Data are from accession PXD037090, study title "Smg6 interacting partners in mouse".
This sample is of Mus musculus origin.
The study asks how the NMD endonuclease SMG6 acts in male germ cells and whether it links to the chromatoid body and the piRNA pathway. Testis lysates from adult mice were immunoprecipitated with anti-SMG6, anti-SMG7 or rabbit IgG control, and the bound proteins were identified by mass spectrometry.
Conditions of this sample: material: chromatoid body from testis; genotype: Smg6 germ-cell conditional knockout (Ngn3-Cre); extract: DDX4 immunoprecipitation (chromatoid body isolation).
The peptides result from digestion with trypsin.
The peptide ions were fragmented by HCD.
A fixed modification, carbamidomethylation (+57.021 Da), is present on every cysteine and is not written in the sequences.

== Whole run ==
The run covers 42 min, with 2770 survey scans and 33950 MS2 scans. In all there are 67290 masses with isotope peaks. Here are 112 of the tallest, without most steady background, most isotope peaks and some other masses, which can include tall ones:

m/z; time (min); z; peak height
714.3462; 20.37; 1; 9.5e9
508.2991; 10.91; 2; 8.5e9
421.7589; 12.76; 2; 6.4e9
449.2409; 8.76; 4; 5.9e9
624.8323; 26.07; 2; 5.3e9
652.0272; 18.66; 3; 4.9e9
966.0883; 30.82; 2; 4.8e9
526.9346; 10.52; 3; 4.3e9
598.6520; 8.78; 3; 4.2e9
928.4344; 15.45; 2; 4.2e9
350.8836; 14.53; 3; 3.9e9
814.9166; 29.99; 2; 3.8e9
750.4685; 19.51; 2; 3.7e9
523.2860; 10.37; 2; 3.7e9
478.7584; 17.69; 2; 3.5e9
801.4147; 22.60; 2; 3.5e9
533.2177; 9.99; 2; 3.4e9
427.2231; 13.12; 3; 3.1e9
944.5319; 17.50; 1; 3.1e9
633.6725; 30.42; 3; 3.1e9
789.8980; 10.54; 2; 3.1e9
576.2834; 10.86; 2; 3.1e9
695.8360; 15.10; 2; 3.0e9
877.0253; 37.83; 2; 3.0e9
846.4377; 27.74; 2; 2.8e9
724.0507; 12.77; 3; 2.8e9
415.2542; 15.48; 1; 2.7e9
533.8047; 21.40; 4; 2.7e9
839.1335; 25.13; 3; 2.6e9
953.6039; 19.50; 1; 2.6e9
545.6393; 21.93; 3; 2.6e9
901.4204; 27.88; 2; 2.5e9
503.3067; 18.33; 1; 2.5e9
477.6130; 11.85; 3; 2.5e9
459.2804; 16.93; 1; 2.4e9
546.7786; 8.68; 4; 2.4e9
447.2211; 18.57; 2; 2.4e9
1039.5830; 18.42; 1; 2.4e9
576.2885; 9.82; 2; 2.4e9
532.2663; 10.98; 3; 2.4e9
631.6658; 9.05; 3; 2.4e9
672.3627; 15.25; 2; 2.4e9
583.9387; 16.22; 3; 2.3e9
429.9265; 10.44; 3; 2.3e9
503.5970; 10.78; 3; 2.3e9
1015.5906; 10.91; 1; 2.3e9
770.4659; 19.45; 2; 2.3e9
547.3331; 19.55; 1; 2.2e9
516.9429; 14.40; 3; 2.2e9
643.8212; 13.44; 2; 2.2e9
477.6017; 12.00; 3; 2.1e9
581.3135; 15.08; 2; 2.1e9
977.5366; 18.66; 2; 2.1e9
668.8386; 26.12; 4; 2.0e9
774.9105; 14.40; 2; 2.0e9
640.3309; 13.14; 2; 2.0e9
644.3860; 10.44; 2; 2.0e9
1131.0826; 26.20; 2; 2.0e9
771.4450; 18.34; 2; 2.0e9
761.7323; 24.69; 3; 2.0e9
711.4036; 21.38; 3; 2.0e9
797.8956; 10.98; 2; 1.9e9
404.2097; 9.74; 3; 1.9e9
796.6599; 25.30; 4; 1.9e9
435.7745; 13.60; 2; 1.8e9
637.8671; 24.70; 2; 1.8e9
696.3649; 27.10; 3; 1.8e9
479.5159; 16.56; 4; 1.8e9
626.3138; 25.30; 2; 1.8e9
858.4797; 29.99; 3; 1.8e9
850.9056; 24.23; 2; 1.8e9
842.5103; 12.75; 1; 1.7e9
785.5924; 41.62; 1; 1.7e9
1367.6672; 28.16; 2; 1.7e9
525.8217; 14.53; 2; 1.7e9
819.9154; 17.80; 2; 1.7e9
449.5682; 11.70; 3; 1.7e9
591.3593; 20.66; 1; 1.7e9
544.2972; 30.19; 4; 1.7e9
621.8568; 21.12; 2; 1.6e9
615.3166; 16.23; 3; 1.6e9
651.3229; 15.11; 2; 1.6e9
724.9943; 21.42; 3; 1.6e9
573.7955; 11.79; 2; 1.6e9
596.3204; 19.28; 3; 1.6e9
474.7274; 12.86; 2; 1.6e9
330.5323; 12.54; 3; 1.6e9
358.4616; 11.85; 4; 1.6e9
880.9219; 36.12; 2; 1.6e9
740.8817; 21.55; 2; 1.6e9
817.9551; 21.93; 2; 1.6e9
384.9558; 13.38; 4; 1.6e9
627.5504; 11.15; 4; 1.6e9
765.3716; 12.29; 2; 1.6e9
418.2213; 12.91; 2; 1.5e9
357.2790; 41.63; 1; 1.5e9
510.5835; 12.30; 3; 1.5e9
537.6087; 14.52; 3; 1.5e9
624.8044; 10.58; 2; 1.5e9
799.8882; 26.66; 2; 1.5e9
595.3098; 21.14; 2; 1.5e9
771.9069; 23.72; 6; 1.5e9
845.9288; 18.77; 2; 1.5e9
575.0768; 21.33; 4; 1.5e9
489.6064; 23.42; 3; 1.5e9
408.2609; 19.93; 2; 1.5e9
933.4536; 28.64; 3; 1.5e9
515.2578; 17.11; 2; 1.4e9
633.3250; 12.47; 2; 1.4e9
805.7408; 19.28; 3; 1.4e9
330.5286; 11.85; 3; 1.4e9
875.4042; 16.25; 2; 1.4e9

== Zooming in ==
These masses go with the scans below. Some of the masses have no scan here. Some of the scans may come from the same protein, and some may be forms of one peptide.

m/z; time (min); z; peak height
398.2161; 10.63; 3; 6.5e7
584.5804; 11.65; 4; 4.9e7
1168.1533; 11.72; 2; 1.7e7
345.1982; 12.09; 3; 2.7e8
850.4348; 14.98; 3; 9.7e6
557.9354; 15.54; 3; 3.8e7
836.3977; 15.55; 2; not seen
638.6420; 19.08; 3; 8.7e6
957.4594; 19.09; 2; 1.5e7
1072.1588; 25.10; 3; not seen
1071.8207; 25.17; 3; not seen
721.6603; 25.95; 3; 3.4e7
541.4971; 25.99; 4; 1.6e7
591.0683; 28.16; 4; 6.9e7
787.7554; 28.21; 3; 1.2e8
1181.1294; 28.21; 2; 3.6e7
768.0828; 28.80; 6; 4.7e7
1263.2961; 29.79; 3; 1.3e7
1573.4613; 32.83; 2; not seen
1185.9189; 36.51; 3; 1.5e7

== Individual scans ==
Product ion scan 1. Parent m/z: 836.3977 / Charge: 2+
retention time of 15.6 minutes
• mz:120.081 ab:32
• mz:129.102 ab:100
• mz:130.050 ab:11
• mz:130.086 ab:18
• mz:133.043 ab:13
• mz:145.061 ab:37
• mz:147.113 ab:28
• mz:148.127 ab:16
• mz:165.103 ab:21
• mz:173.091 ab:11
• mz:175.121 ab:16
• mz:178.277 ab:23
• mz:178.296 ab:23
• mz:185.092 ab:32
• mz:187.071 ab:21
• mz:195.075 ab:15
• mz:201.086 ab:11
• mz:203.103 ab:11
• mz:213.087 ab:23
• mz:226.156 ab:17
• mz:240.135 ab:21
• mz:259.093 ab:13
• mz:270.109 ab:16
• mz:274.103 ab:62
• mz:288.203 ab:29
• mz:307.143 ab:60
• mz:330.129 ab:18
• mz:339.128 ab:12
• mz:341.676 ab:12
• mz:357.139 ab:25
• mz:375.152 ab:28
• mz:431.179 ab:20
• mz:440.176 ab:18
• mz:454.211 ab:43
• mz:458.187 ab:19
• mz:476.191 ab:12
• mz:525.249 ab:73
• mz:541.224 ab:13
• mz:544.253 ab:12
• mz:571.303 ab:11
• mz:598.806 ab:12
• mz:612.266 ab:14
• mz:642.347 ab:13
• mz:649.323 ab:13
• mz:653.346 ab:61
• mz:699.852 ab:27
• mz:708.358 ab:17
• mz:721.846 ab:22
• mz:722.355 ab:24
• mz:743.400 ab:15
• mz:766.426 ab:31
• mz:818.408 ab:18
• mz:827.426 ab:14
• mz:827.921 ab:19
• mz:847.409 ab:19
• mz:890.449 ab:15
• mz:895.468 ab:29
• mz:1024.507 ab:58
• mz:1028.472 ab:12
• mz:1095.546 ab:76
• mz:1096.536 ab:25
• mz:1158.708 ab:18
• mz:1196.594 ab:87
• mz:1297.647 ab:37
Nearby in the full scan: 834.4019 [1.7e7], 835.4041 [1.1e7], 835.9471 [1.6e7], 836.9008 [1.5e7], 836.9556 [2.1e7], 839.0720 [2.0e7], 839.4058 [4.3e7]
Fragment annotation: 129.102 y1-H2O; 1196.594 y10; 1095.546 y9; 525.249 y4; 274.103 b3; 653.346 y5; 307.143 y2; 1024.507 y8; 454.211 y3; 1297.647 y11; 145.061 b2; 185.092 int. TT-H2O; 120.081 imm. F; 766.426 y6; 895.468 y7; 147.113 y1; 375.152 b4; 699.852 y12^2; 357.139 b4-H2O; 187.071 int. GE; 431.179 int. TAEE; 458.187 b5-H2O; 130.086 y1-NH3; 330.129 int. AEE; 133.043 imm. C(cam); 259.093 int. EE; 649.323 y11^2; 598.806 y10^2; 476.191 b5; 173.091 int. TA; 203.103 int. TT; 201.086 int. AE
Shortlist:
#1 SGETTTAEEIKAFCK, probability 99%

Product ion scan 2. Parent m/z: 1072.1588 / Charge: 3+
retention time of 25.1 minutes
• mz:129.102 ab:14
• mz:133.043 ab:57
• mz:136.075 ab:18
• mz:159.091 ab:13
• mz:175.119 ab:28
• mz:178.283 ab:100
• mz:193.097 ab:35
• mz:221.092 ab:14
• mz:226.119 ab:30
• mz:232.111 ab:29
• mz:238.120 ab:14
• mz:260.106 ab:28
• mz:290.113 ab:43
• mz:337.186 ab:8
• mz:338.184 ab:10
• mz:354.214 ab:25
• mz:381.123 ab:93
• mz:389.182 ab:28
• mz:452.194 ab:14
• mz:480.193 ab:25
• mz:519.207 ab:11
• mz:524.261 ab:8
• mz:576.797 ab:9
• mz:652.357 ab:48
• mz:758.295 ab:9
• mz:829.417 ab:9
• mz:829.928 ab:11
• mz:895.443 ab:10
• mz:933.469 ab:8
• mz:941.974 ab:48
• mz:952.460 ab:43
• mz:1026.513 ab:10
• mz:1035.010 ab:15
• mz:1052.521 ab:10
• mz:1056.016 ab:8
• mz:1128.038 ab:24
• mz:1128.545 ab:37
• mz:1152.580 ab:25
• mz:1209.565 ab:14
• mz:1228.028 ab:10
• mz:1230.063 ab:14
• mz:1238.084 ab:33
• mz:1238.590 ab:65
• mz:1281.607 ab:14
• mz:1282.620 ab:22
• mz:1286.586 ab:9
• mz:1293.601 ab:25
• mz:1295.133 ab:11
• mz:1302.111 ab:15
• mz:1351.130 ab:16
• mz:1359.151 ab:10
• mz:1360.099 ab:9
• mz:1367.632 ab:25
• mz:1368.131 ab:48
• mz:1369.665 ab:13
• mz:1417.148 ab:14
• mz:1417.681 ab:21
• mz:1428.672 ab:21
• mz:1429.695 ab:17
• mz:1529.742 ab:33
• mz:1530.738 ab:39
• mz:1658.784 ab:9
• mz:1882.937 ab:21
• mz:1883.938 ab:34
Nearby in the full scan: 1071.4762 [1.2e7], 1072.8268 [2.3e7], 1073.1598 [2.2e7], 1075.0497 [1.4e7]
Fragment annotation: 381.123 b3; 1238.590 y20^2 M+1; 133.043 imm. C(cam); 941.974 y15^2; 1368.131 y22^2 M+1; 652.357 y4; 952.460 y7; 1530.738 y12 M+1; 1128.545 y18^2 M+1; 193.097 a2; 1883.938 y15 M+1; 1529.742 y12; 1238.084 y20^2; 226.119 int. PQ; 232.111 int. CV-CO; 260.106 int. CV; 175.119 y1; 480.193 b4; 354.214 int. PQK; 1152.580 y9; 1367.632 y22^2; 1293.601 y21-NH3^2; 1128.038 y18^2; 1282.620 y10 M+1; 1428.672 y11; 1882.937 y15; 136.075 imm. Y; 1035.010 y17^2; 1302.111 y21^2; 1417.148 y23^2; 1209.565 y19^2; 1281.607 y10; 221.092 b2; 452.194 a4; 159.091 imm. W; 519.207 int. CVMQ; 1026.513 y17-NH3^2; 338.184 y2; 1359.151 y22-NH3^2; 895.443 y6; 576.797 y9^2; 829.417 y13^2; 933.469 y15-NH3^2; 524.261 y3
Shortlist:
#1 GYCVMQGYWGEPQKTFETVGQDKWYR selected as M+1, probability 99%

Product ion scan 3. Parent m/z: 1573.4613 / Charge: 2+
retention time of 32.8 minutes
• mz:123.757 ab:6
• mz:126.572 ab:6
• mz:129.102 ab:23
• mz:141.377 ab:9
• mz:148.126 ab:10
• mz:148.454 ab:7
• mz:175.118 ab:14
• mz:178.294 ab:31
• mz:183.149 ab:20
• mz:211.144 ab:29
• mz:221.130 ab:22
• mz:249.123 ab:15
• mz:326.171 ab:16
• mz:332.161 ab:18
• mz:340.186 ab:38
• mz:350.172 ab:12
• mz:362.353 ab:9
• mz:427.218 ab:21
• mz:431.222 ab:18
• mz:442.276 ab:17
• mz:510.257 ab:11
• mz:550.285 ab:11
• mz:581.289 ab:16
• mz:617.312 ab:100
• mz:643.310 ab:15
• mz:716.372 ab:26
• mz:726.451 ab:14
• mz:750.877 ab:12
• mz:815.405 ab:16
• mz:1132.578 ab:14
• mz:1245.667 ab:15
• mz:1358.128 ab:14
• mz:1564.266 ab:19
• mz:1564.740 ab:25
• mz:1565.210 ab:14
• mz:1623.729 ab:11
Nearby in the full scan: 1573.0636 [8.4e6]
Fragment annotation: no ion series assigned
Shortlist: unknown

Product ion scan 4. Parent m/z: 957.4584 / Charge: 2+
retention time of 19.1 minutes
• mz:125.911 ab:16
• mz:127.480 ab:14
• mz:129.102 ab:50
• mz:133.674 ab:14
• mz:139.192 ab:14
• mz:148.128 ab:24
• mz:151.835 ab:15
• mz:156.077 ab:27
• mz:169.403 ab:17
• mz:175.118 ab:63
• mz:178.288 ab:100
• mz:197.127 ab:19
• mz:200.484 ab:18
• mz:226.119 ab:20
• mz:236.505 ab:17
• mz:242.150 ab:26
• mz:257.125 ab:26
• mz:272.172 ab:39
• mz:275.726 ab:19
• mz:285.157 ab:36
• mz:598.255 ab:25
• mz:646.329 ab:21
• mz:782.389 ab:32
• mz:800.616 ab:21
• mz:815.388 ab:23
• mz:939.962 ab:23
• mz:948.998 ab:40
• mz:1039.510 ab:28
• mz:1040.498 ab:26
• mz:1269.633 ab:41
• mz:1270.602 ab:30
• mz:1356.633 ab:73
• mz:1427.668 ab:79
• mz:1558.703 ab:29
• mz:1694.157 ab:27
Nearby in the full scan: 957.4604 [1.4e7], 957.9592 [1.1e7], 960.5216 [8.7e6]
Fragment annotation: 1427.668 y12; 1356.633 y11; 175.118 y1; 129.102 a2; 1269.633 y10; 285.157 b3; 782.389 y6; 1558.703 y13; 1039.510 y8; 257.125 int. GQA; 815.388 y14^2
Shortlist:
#1 VGQAMASTEEKAYEIMR, probability 99%

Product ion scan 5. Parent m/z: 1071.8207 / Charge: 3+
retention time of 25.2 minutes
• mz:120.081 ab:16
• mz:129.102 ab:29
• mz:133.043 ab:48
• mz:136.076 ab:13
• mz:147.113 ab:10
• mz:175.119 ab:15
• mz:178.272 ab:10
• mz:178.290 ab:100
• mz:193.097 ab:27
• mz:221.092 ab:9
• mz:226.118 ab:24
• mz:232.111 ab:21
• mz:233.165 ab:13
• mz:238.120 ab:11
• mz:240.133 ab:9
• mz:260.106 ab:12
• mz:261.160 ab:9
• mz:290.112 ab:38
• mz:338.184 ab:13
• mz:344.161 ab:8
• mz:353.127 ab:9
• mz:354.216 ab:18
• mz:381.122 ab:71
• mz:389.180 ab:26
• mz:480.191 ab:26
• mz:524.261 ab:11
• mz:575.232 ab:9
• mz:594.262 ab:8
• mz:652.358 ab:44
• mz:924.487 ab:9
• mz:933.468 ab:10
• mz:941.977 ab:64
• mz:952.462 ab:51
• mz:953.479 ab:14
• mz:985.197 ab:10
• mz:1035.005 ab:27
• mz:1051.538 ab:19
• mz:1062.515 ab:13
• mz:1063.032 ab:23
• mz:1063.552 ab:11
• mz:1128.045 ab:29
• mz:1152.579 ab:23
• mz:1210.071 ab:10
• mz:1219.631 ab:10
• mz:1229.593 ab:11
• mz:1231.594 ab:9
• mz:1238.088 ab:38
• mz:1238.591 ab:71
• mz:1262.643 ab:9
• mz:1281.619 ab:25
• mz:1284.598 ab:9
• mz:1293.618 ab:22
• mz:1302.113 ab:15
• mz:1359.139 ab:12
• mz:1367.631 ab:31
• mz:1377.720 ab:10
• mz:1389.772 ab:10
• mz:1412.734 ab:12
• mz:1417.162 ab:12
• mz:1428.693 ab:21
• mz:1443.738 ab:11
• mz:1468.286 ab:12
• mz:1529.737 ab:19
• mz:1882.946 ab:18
Fragment annotation: 381.122 b3; 1238.591 y20^2 M+1; 941.977 y15^2; 952.462 y7; 133.043 imm. C(cam); 652.358 y4; 1238.088 y20^2; 1367.631 y22^2; 1128.045 y18^2; 193.097 a2; 1035.005 y17^2; 480.191 b4; 1281.619 y10; 226.118 int. PQ; 1152.579 y9; 1293.618 y21-NH3^2; 1428.693 y11; 232.111 int. CV-CO; 1051.538 y8; 1529.737 y12; 1882.946 y15; 354.216 int. PQK; 120.081 imm. F; 175.119 y1; 1302.113 y21^2; 338.184 y2; 136.076 imm. Y; 1417.162 y23^2; 260.106 int. CV; 1359.139 y22-NH3^2; 524.261 y3; 933.468 y15-NH3^2; 353.127 a3; 221.092 b2
Shortlist:
#1 GYCVMQGYWGEPQKTFETVGQDKWYR, probability 99%

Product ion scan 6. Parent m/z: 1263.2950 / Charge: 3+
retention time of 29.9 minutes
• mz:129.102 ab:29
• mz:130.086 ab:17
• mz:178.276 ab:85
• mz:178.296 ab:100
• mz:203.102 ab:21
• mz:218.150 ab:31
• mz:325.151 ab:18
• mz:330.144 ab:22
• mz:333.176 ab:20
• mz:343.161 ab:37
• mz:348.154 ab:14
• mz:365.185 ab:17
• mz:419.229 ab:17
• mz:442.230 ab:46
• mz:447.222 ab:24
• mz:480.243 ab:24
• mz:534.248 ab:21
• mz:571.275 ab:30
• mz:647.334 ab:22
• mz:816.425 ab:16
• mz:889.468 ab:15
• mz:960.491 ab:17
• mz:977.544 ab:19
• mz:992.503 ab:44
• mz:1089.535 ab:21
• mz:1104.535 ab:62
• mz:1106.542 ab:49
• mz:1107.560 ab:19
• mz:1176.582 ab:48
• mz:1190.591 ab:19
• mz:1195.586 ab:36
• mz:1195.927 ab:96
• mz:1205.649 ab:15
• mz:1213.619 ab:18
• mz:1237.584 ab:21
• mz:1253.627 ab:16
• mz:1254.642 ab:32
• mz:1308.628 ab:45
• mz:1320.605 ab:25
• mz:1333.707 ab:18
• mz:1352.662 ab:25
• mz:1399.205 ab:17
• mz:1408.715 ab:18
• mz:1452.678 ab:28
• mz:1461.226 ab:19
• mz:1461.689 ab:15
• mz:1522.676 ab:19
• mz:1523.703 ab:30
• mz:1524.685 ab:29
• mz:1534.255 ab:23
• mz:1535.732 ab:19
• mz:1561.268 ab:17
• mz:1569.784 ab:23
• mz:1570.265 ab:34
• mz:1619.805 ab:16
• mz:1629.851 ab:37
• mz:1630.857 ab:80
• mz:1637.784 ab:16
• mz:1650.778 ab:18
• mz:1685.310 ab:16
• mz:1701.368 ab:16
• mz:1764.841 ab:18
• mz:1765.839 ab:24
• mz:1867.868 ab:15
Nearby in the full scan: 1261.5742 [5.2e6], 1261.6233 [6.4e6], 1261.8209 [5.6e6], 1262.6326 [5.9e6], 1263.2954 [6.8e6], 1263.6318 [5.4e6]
Fragment annotation: 1195.927 y33^3 M+1; 1106.542 y10; 1308.628 y12; 992.503 y9; 1195.586 y33^3; 218.150 y2; 129.102 y1-H2O; 1452.678 b13-NH3; 447.222 int. PSYV; 480.243 y4; 1534.255 y28^2; 1569.784 y29^2; 330.144 int. PSY-H2O; 1237.584 y11; 1089.535 y10-NH3; 203.102 b2; 333.176 y3; 1190.591 b22^2; 1535.732 y14; 130.086 y1-NH3; 419.229 int. VAFT; 960.491 y18^2; 1561.268 y29-NH3^2; 348.154 int. PSY
Shortlist:
#1 TTPSYVAFTDTERLIGDAAKNQVAMNPTNTVFDAK selected as M+1, probability 85%

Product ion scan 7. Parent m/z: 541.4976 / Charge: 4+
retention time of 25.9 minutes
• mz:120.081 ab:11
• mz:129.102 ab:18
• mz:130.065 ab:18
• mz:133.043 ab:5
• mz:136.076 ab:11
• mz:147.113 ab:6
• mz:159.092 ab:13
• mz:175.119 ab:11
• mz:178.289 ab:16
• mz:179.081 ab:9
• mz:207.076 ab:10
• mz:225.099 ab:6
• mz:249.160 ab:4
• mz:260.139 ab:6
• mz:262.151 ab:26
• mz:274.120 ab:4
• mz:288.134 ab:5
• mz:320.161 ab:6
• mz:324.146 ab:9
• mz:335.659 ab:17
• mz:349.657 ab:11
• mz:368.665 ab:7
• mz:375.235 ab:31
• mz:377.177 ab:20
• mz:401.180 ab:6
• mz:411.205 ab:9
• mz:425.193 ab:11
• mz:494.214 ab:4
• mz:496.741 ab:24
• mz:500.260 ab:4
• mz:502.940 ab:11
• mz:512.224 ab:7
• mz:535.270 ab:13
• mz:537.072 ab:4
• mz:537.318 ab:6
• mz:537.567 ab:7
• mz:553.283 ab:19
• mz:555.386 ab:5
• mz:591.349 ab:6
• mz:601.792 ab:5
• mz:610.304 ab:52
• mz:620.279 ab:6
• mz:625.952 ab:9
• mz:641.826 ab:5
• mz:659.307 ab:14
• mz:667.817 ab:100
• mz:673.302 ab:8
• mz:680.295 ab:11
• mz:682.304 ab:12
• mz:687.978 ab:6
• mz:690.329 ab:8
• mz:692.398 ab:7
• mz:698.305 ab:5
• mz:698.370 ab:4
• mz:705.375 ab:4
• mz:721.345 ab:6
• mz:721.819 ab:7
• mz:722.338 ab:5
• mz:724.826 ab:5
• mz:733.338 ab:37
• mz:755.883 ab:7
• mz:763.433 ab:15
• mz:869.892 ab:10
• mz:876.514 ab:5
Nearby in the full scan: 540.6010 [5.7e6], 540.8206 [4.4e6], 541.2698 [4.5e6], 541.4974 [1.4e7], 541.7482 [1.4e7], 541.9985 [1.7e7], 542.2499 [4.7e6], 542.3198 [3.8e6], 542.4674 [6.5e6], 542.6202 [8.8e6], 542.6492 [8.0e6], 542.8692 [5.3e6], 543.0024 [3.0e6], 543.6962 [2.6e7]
Fragment annotation: 667.817 y10^2; 610.304 y9^2; 733.338 y11^2; 375.235 y3; 262.151 y2; 496.741 y7^2; 553.283 y8^2; 659.307 y10-NH3^2; 159.092 imm. W; 535.270 y4; 680.295 b5-H2O; 425.193 b3; 175.119 y1; 349.657 b5^2; 869.892 y13^2; 625.952 y14^3; 324.146 int. WH; 512.224 b4; 721.819 b11^2; 721.345 y5; 225.099 int. HS; 687.978 y15^3; 260.139 a2; 601.792 y9-NH3^2; 724.826 y11-NH3^2; 698.305 b5; 288.134 b2; 133.043 imm. C(cam); 494.214 b4-H2O; 274.120 int. SW
Shortlist:
#1 TWHSWMDNIRDWCISR, probability 99%

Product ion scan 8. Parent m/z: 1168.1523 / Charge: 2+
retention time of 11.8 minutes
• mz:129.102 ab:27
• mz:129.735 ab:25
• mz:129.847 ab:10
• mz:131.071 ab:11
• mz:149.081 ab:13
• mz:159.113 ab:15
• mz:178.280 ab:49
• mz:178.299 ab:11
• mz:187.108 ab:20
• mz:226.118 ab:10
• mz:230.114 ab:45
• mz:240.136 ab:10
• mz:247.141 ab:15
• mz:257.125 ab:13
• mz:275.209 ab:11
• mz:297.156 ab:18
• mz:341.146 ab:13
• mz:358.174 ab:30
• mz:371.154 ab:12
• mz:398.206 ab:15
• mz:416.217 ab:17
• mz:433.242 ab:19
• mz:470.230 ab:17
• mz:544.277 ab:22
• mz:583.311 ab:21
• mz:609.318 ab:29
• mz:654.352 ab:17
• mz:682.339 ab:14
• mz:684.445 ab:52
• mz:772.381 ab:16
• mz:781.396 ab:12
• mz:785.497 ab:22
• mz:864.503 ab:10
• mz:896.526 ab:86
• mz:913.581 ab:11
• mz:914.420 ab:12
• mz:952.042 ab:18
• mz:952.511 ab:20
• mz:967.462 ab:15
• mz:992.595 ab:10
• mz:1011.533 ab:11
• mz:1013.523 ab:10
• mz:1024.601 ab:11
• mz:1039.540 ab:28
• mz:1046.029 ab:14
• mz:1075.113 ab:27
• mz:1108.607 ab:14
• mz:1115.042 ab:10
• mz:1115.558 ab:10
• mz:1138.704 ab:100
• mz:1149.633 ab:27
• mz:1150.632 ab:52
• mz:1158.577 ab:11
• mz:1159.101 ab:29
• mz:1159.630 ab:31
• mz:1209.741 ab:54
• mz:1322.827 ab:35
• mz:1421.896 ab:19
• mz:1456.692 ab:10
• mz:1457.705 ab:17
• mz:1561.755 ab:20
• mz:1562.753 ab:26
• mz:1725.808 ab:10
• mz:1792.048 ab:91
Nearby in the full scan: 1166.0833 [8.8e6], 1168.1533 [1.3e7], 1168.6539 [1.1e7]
Fragment annotation: 1138.704 y10; 1792.048 y17; 896.526 y17^2; 1209.741 y11; 684.445 y6; 230.114 int. TQ; 1322.827 y12; 358.174 int. TQQ; 129.102 y1-H2O; 1075.113 y20^2; 785.497 y7; 544.277 b5; 583.311 int. PGSEVI; 187.108 b2; 1421.896 y13; 297.156 int. APQ; 952.042 y18-NH3^2; 470.230 int. PGSEV; 416.217 b4; 398.206 b4-H2O; 159.113 a2; 257.125 int. QQ; 275.209 y2; 226.118 int. QP
Shortlist:
#1 SVTQQPGSEVIAPQKTPAQLKK, probability 99%

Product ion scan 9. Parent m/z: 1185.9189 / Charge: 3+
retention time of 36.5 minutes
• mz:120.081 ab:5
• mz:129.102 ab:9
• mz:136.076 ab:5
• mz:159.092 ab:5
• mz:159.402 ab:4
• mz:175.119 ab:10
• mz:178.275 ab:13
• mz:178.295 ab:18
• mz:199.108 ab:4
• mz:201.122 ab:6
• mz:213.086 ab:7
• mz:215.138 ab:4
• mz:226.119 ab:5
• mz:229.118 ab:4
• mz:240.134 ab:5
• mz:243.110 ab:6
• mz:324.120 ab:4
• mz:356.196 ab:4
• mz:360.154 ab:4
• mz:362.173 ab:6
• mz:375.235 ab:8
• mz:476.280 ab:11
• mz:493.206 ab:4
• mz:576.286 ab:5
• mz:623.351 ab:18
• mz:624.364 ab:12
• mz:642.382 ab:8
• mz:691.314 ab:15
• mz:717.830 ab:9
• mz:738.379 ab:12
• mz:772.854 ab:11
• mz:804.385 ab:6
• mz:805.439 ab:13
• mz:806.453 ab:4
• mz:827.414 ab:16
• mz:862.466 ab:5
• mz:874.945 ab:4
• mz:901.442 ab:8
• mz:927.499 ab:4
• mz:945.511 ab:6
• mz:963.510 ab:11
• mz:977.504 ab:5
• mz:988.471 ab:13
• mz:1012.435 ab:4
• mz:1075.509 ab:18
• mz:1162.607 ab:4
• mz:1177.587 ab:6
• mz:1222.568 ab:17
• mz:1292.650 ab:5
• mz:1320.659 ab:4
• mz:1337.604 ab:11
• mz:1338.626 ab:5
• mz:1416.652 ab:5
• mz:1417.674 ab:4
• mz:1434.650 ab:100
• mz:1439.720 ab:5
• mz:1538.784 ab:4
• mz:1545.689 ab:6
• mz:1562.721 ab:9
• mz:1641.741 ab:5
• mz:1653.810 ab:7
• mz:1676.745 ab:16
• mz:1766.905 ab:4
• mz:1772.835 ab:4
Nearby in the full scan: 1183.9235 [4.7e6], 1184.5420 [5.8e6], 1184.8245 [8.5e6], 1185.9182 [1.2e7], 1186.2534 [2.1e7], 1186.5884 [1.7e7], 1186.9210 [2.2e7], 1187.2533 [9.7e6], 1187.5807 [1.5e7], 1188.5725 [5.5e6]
Fragment annotation: 1434.650 y12; 1075.509 y9; 623.351 y5; 1222.568 y10; 827.414 b15^2; 1676.745 y14; 691.314 int. PTMFVD; 805.439 b7; 988.471 y8; 738.379 y6; 624.364 b6-H2O; 963.510 b9; 1337.604 y11; 772.854 y13-H2O^2; 476.280 y4; 175.119 y1; 717.830 y12^2; 1562.721 y13; 642.382 b6; 901.442 y7; 375.235 y3; 213.086 int. PD; 1653.810 b15; 945.511 b9-H2O; 201.122 int. SI; 362.173 int. FVD; 243.110 int. NQ; 1545.689 y13-NH3; 120.081 imm. F; 1338.626 y23-H2O^2; 1439.720 b13; 1292.650 b12; 136.076 imm. Y; 226.119 int. QP; 862.466 b8; 576.286 int. PTMFV; 240.134 b2-H2O; 1416.652 y12-H2O; 1766.905 b16; 1538.784 b14; 874.945 b16-H2O^2; 229.118 int. DI; 360.154 int. PDF; 199.108 int. TP; 215.138 int. TL
Shortlist:
#1 EKGTLLYGTPTMFVDILNQPDFSSYDFTSIR, probability 98%

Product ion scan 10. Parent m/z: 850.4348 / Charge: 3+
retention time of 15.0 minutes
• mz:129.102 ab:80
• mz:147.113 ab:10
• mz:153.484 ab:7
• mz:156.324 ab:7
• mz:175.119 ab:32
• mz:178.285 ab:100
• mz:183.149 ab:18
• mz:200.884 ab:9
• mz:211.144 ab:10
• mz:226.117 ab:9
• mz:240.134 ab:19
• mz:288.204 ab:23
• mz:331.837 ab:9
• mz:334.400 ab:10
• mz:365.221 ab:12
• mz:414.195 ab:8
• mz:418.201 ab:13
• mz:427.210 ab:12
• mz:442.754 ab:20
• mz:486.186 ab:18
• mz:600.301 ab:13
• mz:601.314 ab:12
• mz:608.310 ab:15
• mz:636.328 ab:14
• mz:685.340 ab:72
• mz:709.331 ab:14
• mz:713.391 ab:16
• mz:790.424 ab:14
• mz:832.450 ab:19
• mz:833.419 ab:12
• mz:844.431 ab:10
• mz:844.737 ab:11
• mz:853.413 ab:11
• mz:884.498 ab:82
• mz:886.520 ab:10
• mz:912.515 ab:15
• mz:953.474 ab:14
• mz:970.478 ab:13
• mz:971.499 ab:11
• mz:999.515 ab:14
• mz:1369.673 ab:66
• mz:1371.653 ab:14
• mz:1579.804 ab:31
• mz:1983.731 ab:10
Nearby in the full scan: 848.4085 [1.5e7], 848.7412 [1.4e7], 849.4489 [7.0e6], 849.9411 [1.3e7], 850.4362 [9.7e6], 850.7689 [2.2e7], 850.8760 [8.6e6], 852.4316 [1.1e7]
Fragment annotation: 884.498 y7; 685.340 y12^2; 1369.673 y12; 175.119 y1; 1579.804 y14; 288.204 y2; 442.754 y7^2; 183.149 int. PI-CO; 486.186 int. PGSED; 608.310 y10^2; 999.515 y8; 953.474 b9-NH3; 970.478 b9; 600.301 int. PTNTSV; 427.210 b8-H2O^2; 365.221 int. PIPG; 853.413 b8-H2O; 844.431 prec-H2O^3; 211.144 int. PI; 226.117 b4-NH3^2
Shortlist:
#1 (ac)-AEKPTNTSVPIPGSEDPQKENIR, probability 90%

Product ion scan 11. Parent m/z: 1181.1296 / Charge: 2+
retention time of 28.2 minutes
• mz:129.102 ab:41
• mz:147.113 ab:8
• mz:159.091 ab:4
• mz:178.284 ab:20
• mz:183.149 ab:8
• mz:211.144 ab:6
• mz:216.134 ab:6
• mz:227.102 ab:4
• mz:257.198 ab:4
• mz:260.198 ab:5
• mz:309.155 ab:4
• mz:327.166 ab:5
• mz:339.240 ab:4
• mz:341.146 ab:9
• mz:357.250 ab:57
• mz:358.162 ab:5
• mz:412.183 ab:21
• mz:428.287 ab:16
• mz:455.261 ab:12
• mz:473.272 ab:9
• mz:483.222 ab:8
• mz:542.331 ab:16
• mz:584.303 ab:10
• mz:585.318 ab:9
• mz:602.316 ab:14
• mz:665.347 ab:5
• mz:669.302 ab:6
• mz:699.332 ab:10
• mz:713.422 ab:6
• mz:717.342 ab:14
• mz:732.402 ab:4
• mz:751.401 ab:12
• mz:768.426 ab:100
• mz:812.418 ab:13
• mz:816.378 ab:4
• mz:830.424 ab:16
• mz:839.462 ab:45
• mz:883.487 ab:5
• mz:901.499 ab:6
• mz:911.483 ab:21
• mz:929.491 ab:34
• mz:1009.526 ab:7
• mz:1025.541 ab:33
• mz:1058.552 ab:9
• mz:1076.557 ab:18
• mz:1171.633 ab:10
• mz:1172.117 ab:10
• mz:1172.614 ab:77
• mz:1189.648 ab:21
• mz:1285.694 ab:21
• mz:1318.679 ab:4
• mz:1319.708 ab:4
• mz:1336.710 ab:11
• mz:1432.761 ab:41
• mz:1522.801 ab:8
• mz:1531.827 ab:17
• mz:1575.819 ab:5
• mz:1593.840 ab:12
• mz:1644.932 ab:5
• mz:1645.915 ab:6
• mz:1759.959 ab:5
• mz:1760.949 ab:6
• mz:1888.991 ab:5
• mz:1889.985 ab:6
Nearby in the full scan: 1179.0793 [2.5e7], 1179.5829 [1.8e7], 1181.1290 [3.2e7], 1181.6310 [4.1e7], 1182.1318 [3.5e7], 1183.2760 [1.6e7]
Fragment annotation: 768.426 y7; 1172.614 y10; 357.250 y3; 839.462 y8; 129.102 y1-H2O; 1432.761 y12; 929.491 b8; 1025.541 y9; 412.183 int. APEN; 1285.694 y11; 911.483 b8-H2O; 1189.648 b10; 1076.557 b9; 1531.827 y13; 830.424 b7; 542.331 y5; 428.287 y4; 602.316 b5; 717.342 b6; 812.418 b7-H2O; 751.401 y7-NH3; 1593.840 b13; 455.261 b4-H2O; 1336.710 b11; 1172.117 prec-H2O^2; 584.303 b5-H2O; 1171.633 b10-H2O; 699.332 b6-H2O; 1058.552 b9-H2O; 341.146 int. PEN; 473.272 b4; 183.149 int. PL-CO; 147.113 y1; 1522.801 b12; 1760.949 y15 M+1; 1889.985 y16 M+1; 211.144 int. PL; 216.134 int. SK; 901.499 a8; 1575.819 b13-H2O; 260.198 y2; 1644.932 y14; 1759.959 y15; 358.162 int. EDL; 327.166 b3-H2O; 1888.991 y16; 257.198 int. KK; 339.240 y3-H2O; 227.102 int. PE; 159.091 imm. W
Shortlist:
#1 ESKKEDLVFIFWAPENAPLK, probability 99%

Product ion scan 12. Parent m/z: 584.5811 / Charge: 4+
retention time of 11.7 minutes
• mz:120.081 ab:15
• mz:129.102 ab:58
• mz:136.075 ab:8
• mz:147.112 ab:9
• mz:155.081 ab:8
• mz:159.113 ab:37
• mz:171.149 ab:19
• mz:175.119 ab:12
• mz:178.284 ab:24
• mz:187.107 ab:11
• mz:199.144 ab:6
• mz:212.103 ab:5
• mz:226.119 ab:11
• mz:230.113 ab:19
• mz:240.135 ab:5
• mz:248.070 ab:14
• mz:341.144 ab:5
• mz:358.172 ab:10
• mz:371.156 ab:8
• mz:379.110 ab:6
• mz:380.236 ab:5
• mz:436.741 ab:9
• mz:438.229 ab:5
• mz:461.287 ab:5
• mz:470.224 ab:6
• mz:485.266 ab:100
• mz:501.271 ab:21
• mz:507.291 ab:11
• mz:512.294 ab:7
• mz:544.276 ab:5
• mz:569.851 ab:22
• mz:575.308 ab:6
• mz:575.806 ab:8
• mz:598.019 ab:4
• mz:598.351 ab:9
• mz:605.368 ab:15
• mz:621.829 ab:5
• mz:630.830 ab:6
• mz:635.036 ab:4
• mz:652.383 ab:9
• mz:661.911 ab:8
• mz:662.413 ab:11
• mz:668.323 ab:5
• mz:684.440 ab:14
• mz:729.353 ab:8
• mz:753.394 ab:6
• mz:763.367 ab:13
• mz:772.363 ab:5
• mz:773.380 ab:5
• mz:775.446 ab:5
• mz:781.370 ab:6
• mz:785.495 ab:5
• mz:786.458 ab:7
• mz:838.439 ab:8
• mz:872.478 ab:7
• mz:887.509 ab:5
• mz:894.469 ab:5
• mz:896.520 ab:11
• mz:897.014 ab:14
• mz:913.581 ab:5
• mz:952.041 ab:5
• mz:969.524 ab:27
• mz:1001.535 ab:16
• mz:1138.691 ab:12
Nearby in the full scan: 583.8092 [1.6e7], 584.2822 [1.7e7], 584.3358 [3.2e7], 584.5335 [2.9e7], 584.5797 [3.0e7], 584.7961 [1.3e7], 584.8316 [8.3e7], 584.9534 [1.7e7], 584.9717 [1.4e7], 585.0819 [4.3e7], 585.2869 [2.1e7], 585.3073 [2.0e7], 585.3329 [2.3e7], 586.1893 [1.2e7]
The same neutral mass as scan 8, at another charge and at about the same time. The peaks in common include scan 8's b2, b5, y6, y10 and y17^2.
Fragment annotation: 129.102 y1-H2O; 159.113 a2; 569.851 y10^2; 605.368 y11^2; 897.014 y17^2 M+1; 684.440 y6; 1138.691 y10; 896.520 y17^2; 662.413 y12^2 M+1; 187.107 b2; 358.172 int. TQQ; 147.112 y1; 598.351 y17^3 M+1; 661.911 y12^2; 371.156 int. PGSE; 470.224 int. PGSEV; 952.041 y18-NH3^2; 887.509 y17-H2O^2; 913.581 y8; 380.236 y10^3; 544.276 b5; 598.019 y17^3
Shortlist:
#1 SVTQQPGSEVIAPQKTPAQLKK, probability 90%

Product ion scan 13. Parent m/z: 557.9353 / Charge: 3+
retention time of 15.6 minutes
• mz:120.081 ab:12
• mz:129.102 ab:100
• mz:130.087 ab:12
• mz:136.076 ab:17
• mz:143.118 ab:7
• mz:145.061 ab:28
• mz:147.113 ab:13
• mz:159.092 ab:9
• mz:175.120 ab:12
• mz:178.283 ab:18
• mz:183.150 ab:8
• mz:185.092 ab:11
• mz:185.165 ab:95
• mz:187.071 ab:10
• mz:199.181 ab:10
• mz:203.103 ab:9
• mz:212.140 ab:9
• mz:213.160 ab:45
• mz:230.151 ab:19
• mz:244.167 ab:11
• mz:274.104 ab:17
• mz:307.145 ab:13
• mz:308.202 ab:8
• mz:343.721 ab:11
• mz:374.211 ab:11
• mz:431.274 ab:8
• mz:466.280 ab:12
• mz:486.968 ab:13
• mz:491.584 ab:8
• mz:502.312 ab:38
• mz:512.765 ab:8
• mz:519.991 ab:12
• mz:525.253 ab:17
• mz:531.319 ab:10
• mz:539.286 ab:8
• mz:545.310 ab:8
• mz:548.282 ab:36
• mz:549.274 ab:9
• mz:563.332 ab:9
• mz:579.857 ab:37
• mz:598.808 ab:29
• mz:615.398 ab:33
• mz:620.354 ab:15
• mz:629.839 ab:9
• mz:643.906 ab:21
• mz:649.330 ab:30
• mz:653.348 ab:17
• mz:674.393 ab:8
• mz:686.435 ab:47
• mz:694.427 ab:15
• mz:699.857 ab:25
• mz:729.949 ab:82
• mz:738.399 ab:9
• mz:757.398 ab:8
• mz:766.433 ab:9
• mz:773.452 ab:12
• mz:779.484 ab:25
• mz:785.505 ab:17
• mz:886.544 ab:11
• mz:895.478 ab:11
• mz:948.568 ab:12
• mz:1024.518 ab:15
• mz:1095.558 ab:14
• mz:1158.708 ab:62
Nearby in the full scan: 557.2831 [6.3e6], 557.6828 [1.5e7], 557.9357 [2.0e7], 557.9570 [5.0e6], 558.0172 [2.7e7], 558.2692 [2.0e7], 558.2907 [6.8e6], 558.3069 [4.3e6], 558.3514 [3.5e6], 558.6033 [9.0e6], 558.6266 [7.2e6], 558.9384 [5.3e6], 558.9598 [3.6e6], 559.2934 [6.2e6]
Same neutral mass as scan 1, at another charge and at about the same time. Shared peaks include that scan's y5, y6, y7, y8, y9, y10^2, y11^2 and y12^2.
Fragment annotation: 129.102 y1-H2O; 548.282 y9^2; 649.330 y11^2; 598.808 y10^2; 145.061 b2; 699.857 y12^2; 525.253 y4; 653.348 y5; 274.104 b3; 1024.518 y8; 1095.558 y9; 307.145 y2; 147.113 y1; 120.081 imm. F; 130.087 y1-NH3; 895.478 y7; 766.433 y6; 512.765 y8^2
Shortlist:
#1 SGETTTAEEIKAFCK, probability 99%

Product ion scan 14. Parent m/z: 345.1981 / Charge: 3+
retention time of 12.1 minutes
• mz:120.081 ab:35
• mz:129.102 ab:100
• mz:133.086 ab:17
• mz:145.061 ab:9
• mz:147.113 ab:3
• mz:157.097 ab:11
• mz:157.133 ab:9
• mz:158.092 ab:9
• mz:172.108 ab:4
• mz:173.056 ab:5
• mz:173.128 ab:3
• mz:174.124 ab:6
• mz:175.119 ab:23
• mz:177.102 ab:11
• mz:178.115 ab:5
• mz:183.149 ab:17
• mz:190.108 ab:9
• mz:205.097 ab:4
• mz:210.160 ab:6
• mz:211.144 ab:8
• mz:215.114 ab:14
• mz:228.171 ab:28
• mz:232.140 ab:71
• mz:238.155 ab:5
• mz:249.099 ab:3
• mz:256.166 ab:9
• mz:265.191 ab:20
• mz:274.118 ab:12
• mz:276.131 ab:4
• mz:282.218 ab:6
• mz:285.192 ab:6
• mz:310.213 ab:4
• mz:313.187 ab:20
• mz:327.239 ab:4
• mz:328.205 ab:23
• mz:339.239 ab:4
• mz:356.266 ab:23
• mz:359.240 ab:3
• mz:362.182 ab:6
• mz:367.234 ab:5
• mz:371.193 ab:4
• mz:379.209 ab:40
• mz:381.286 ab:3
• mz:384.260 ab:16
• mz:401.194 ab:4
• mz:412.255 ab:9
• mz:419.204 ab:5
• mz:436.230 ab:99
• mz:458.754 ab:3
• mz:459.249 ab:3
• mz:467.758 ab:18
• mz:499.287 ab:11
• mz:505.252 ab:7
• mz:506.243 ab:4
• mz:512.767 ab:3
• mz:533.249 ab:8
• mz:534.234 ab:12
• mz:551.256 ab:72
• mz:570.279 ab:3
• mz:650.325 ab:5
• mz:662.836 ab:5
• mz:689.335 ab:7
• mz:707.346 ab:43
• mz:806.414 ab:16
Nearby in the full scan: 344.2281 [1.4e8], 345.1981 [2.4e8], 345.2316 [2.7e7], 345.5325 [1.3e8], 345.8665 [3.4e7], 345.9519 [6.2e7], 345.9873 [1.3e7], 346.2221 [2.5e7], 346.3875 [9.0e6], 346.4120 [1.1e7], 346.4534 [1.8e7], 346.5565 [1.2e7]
Fragment annotation: 436.230 y3; 120.081 imm. F; 175.119 y1; 158.092 y1-NH3; 419.204 y3-NH3
Shortlist:
#1 KLNLEFNR, probability 65%

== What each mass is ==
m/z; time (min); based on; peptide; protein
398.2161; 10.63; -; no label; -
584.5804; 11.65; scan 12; SVTQQPGSEVIAPQKTPAQLKK; Vars1
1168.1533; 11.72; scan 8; SVTQQPGSEVIAPQKTPAQLKK; Vars1
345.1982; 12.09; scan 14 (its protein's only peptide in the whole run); KLNLEFNR (uncertain); Pcdhb2, if the peptide is right (rests on one peptide)
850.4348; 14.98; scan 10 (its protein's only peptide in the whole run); (ac)-AEKPTNTSVPIPGSEDPQKENIR; Septin14 (rests on one peptide)
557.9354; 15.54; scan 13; SGETTTAEEIKAFCK; Acsf2
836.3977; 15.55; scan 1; SGETTTAEEIKAFCK; Acsf2
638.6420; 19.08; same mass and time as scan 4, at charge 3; VGQAMASTEEKAYEIMR; Stt3a
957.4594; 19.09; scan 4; VGQAMASTEEKAYEIMR; Stt3a
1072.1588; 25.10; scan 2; GYCVMQGYWGEPQKTFETVGQDKWYR selected as M+1; Acsf2
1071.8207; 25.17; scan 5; GYCVMQGYWGEPQKTFETVGQDKWYR; Acsf2
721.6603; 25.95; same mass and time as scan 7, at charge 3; TWHSWMDNIRDWCISR; Vars1
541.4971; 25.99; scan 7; TWHSWMDNIRDWCISR; Vars1
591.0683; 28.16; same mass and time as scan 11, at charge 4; ESKKEDLVFIFWAPENAPLK; Cfl1
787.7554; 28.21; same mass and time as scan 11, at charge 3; ESKKEDLVFIFWAPENAPLK; Cfl1
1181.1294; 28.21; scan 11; ESKKEDLVFIFWAPENAPLK; Cfl1
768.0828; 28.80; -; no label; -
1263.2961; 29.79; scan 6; TTPSYVAFTDTERLIGDAAKNQVAMNPTNTVFDAK selected as M+1; Hspa8
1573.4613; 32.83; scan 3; no label; -
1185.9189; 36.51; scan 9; EKGTLLYGTPTMFVDILNQPDFSSYDFTSIR; Acsf2

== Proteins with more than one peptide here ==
- Scans 1, 2, 5, 9 and 13: 3 peptides of Medium-chain acyl-CoA ligase ACSF2, mitochondrial (Acsf2, Q8VCW8). These scans cover residues 348-378, 465-490 and 560-574 of its 615 residues.
- Scans 7, 8 and 12: 2 peptides of Valine--tRNA ligase (Vars1, Q9Z1Q9). These scans cover residues 215-236 and 707-722 of its 1263 residues.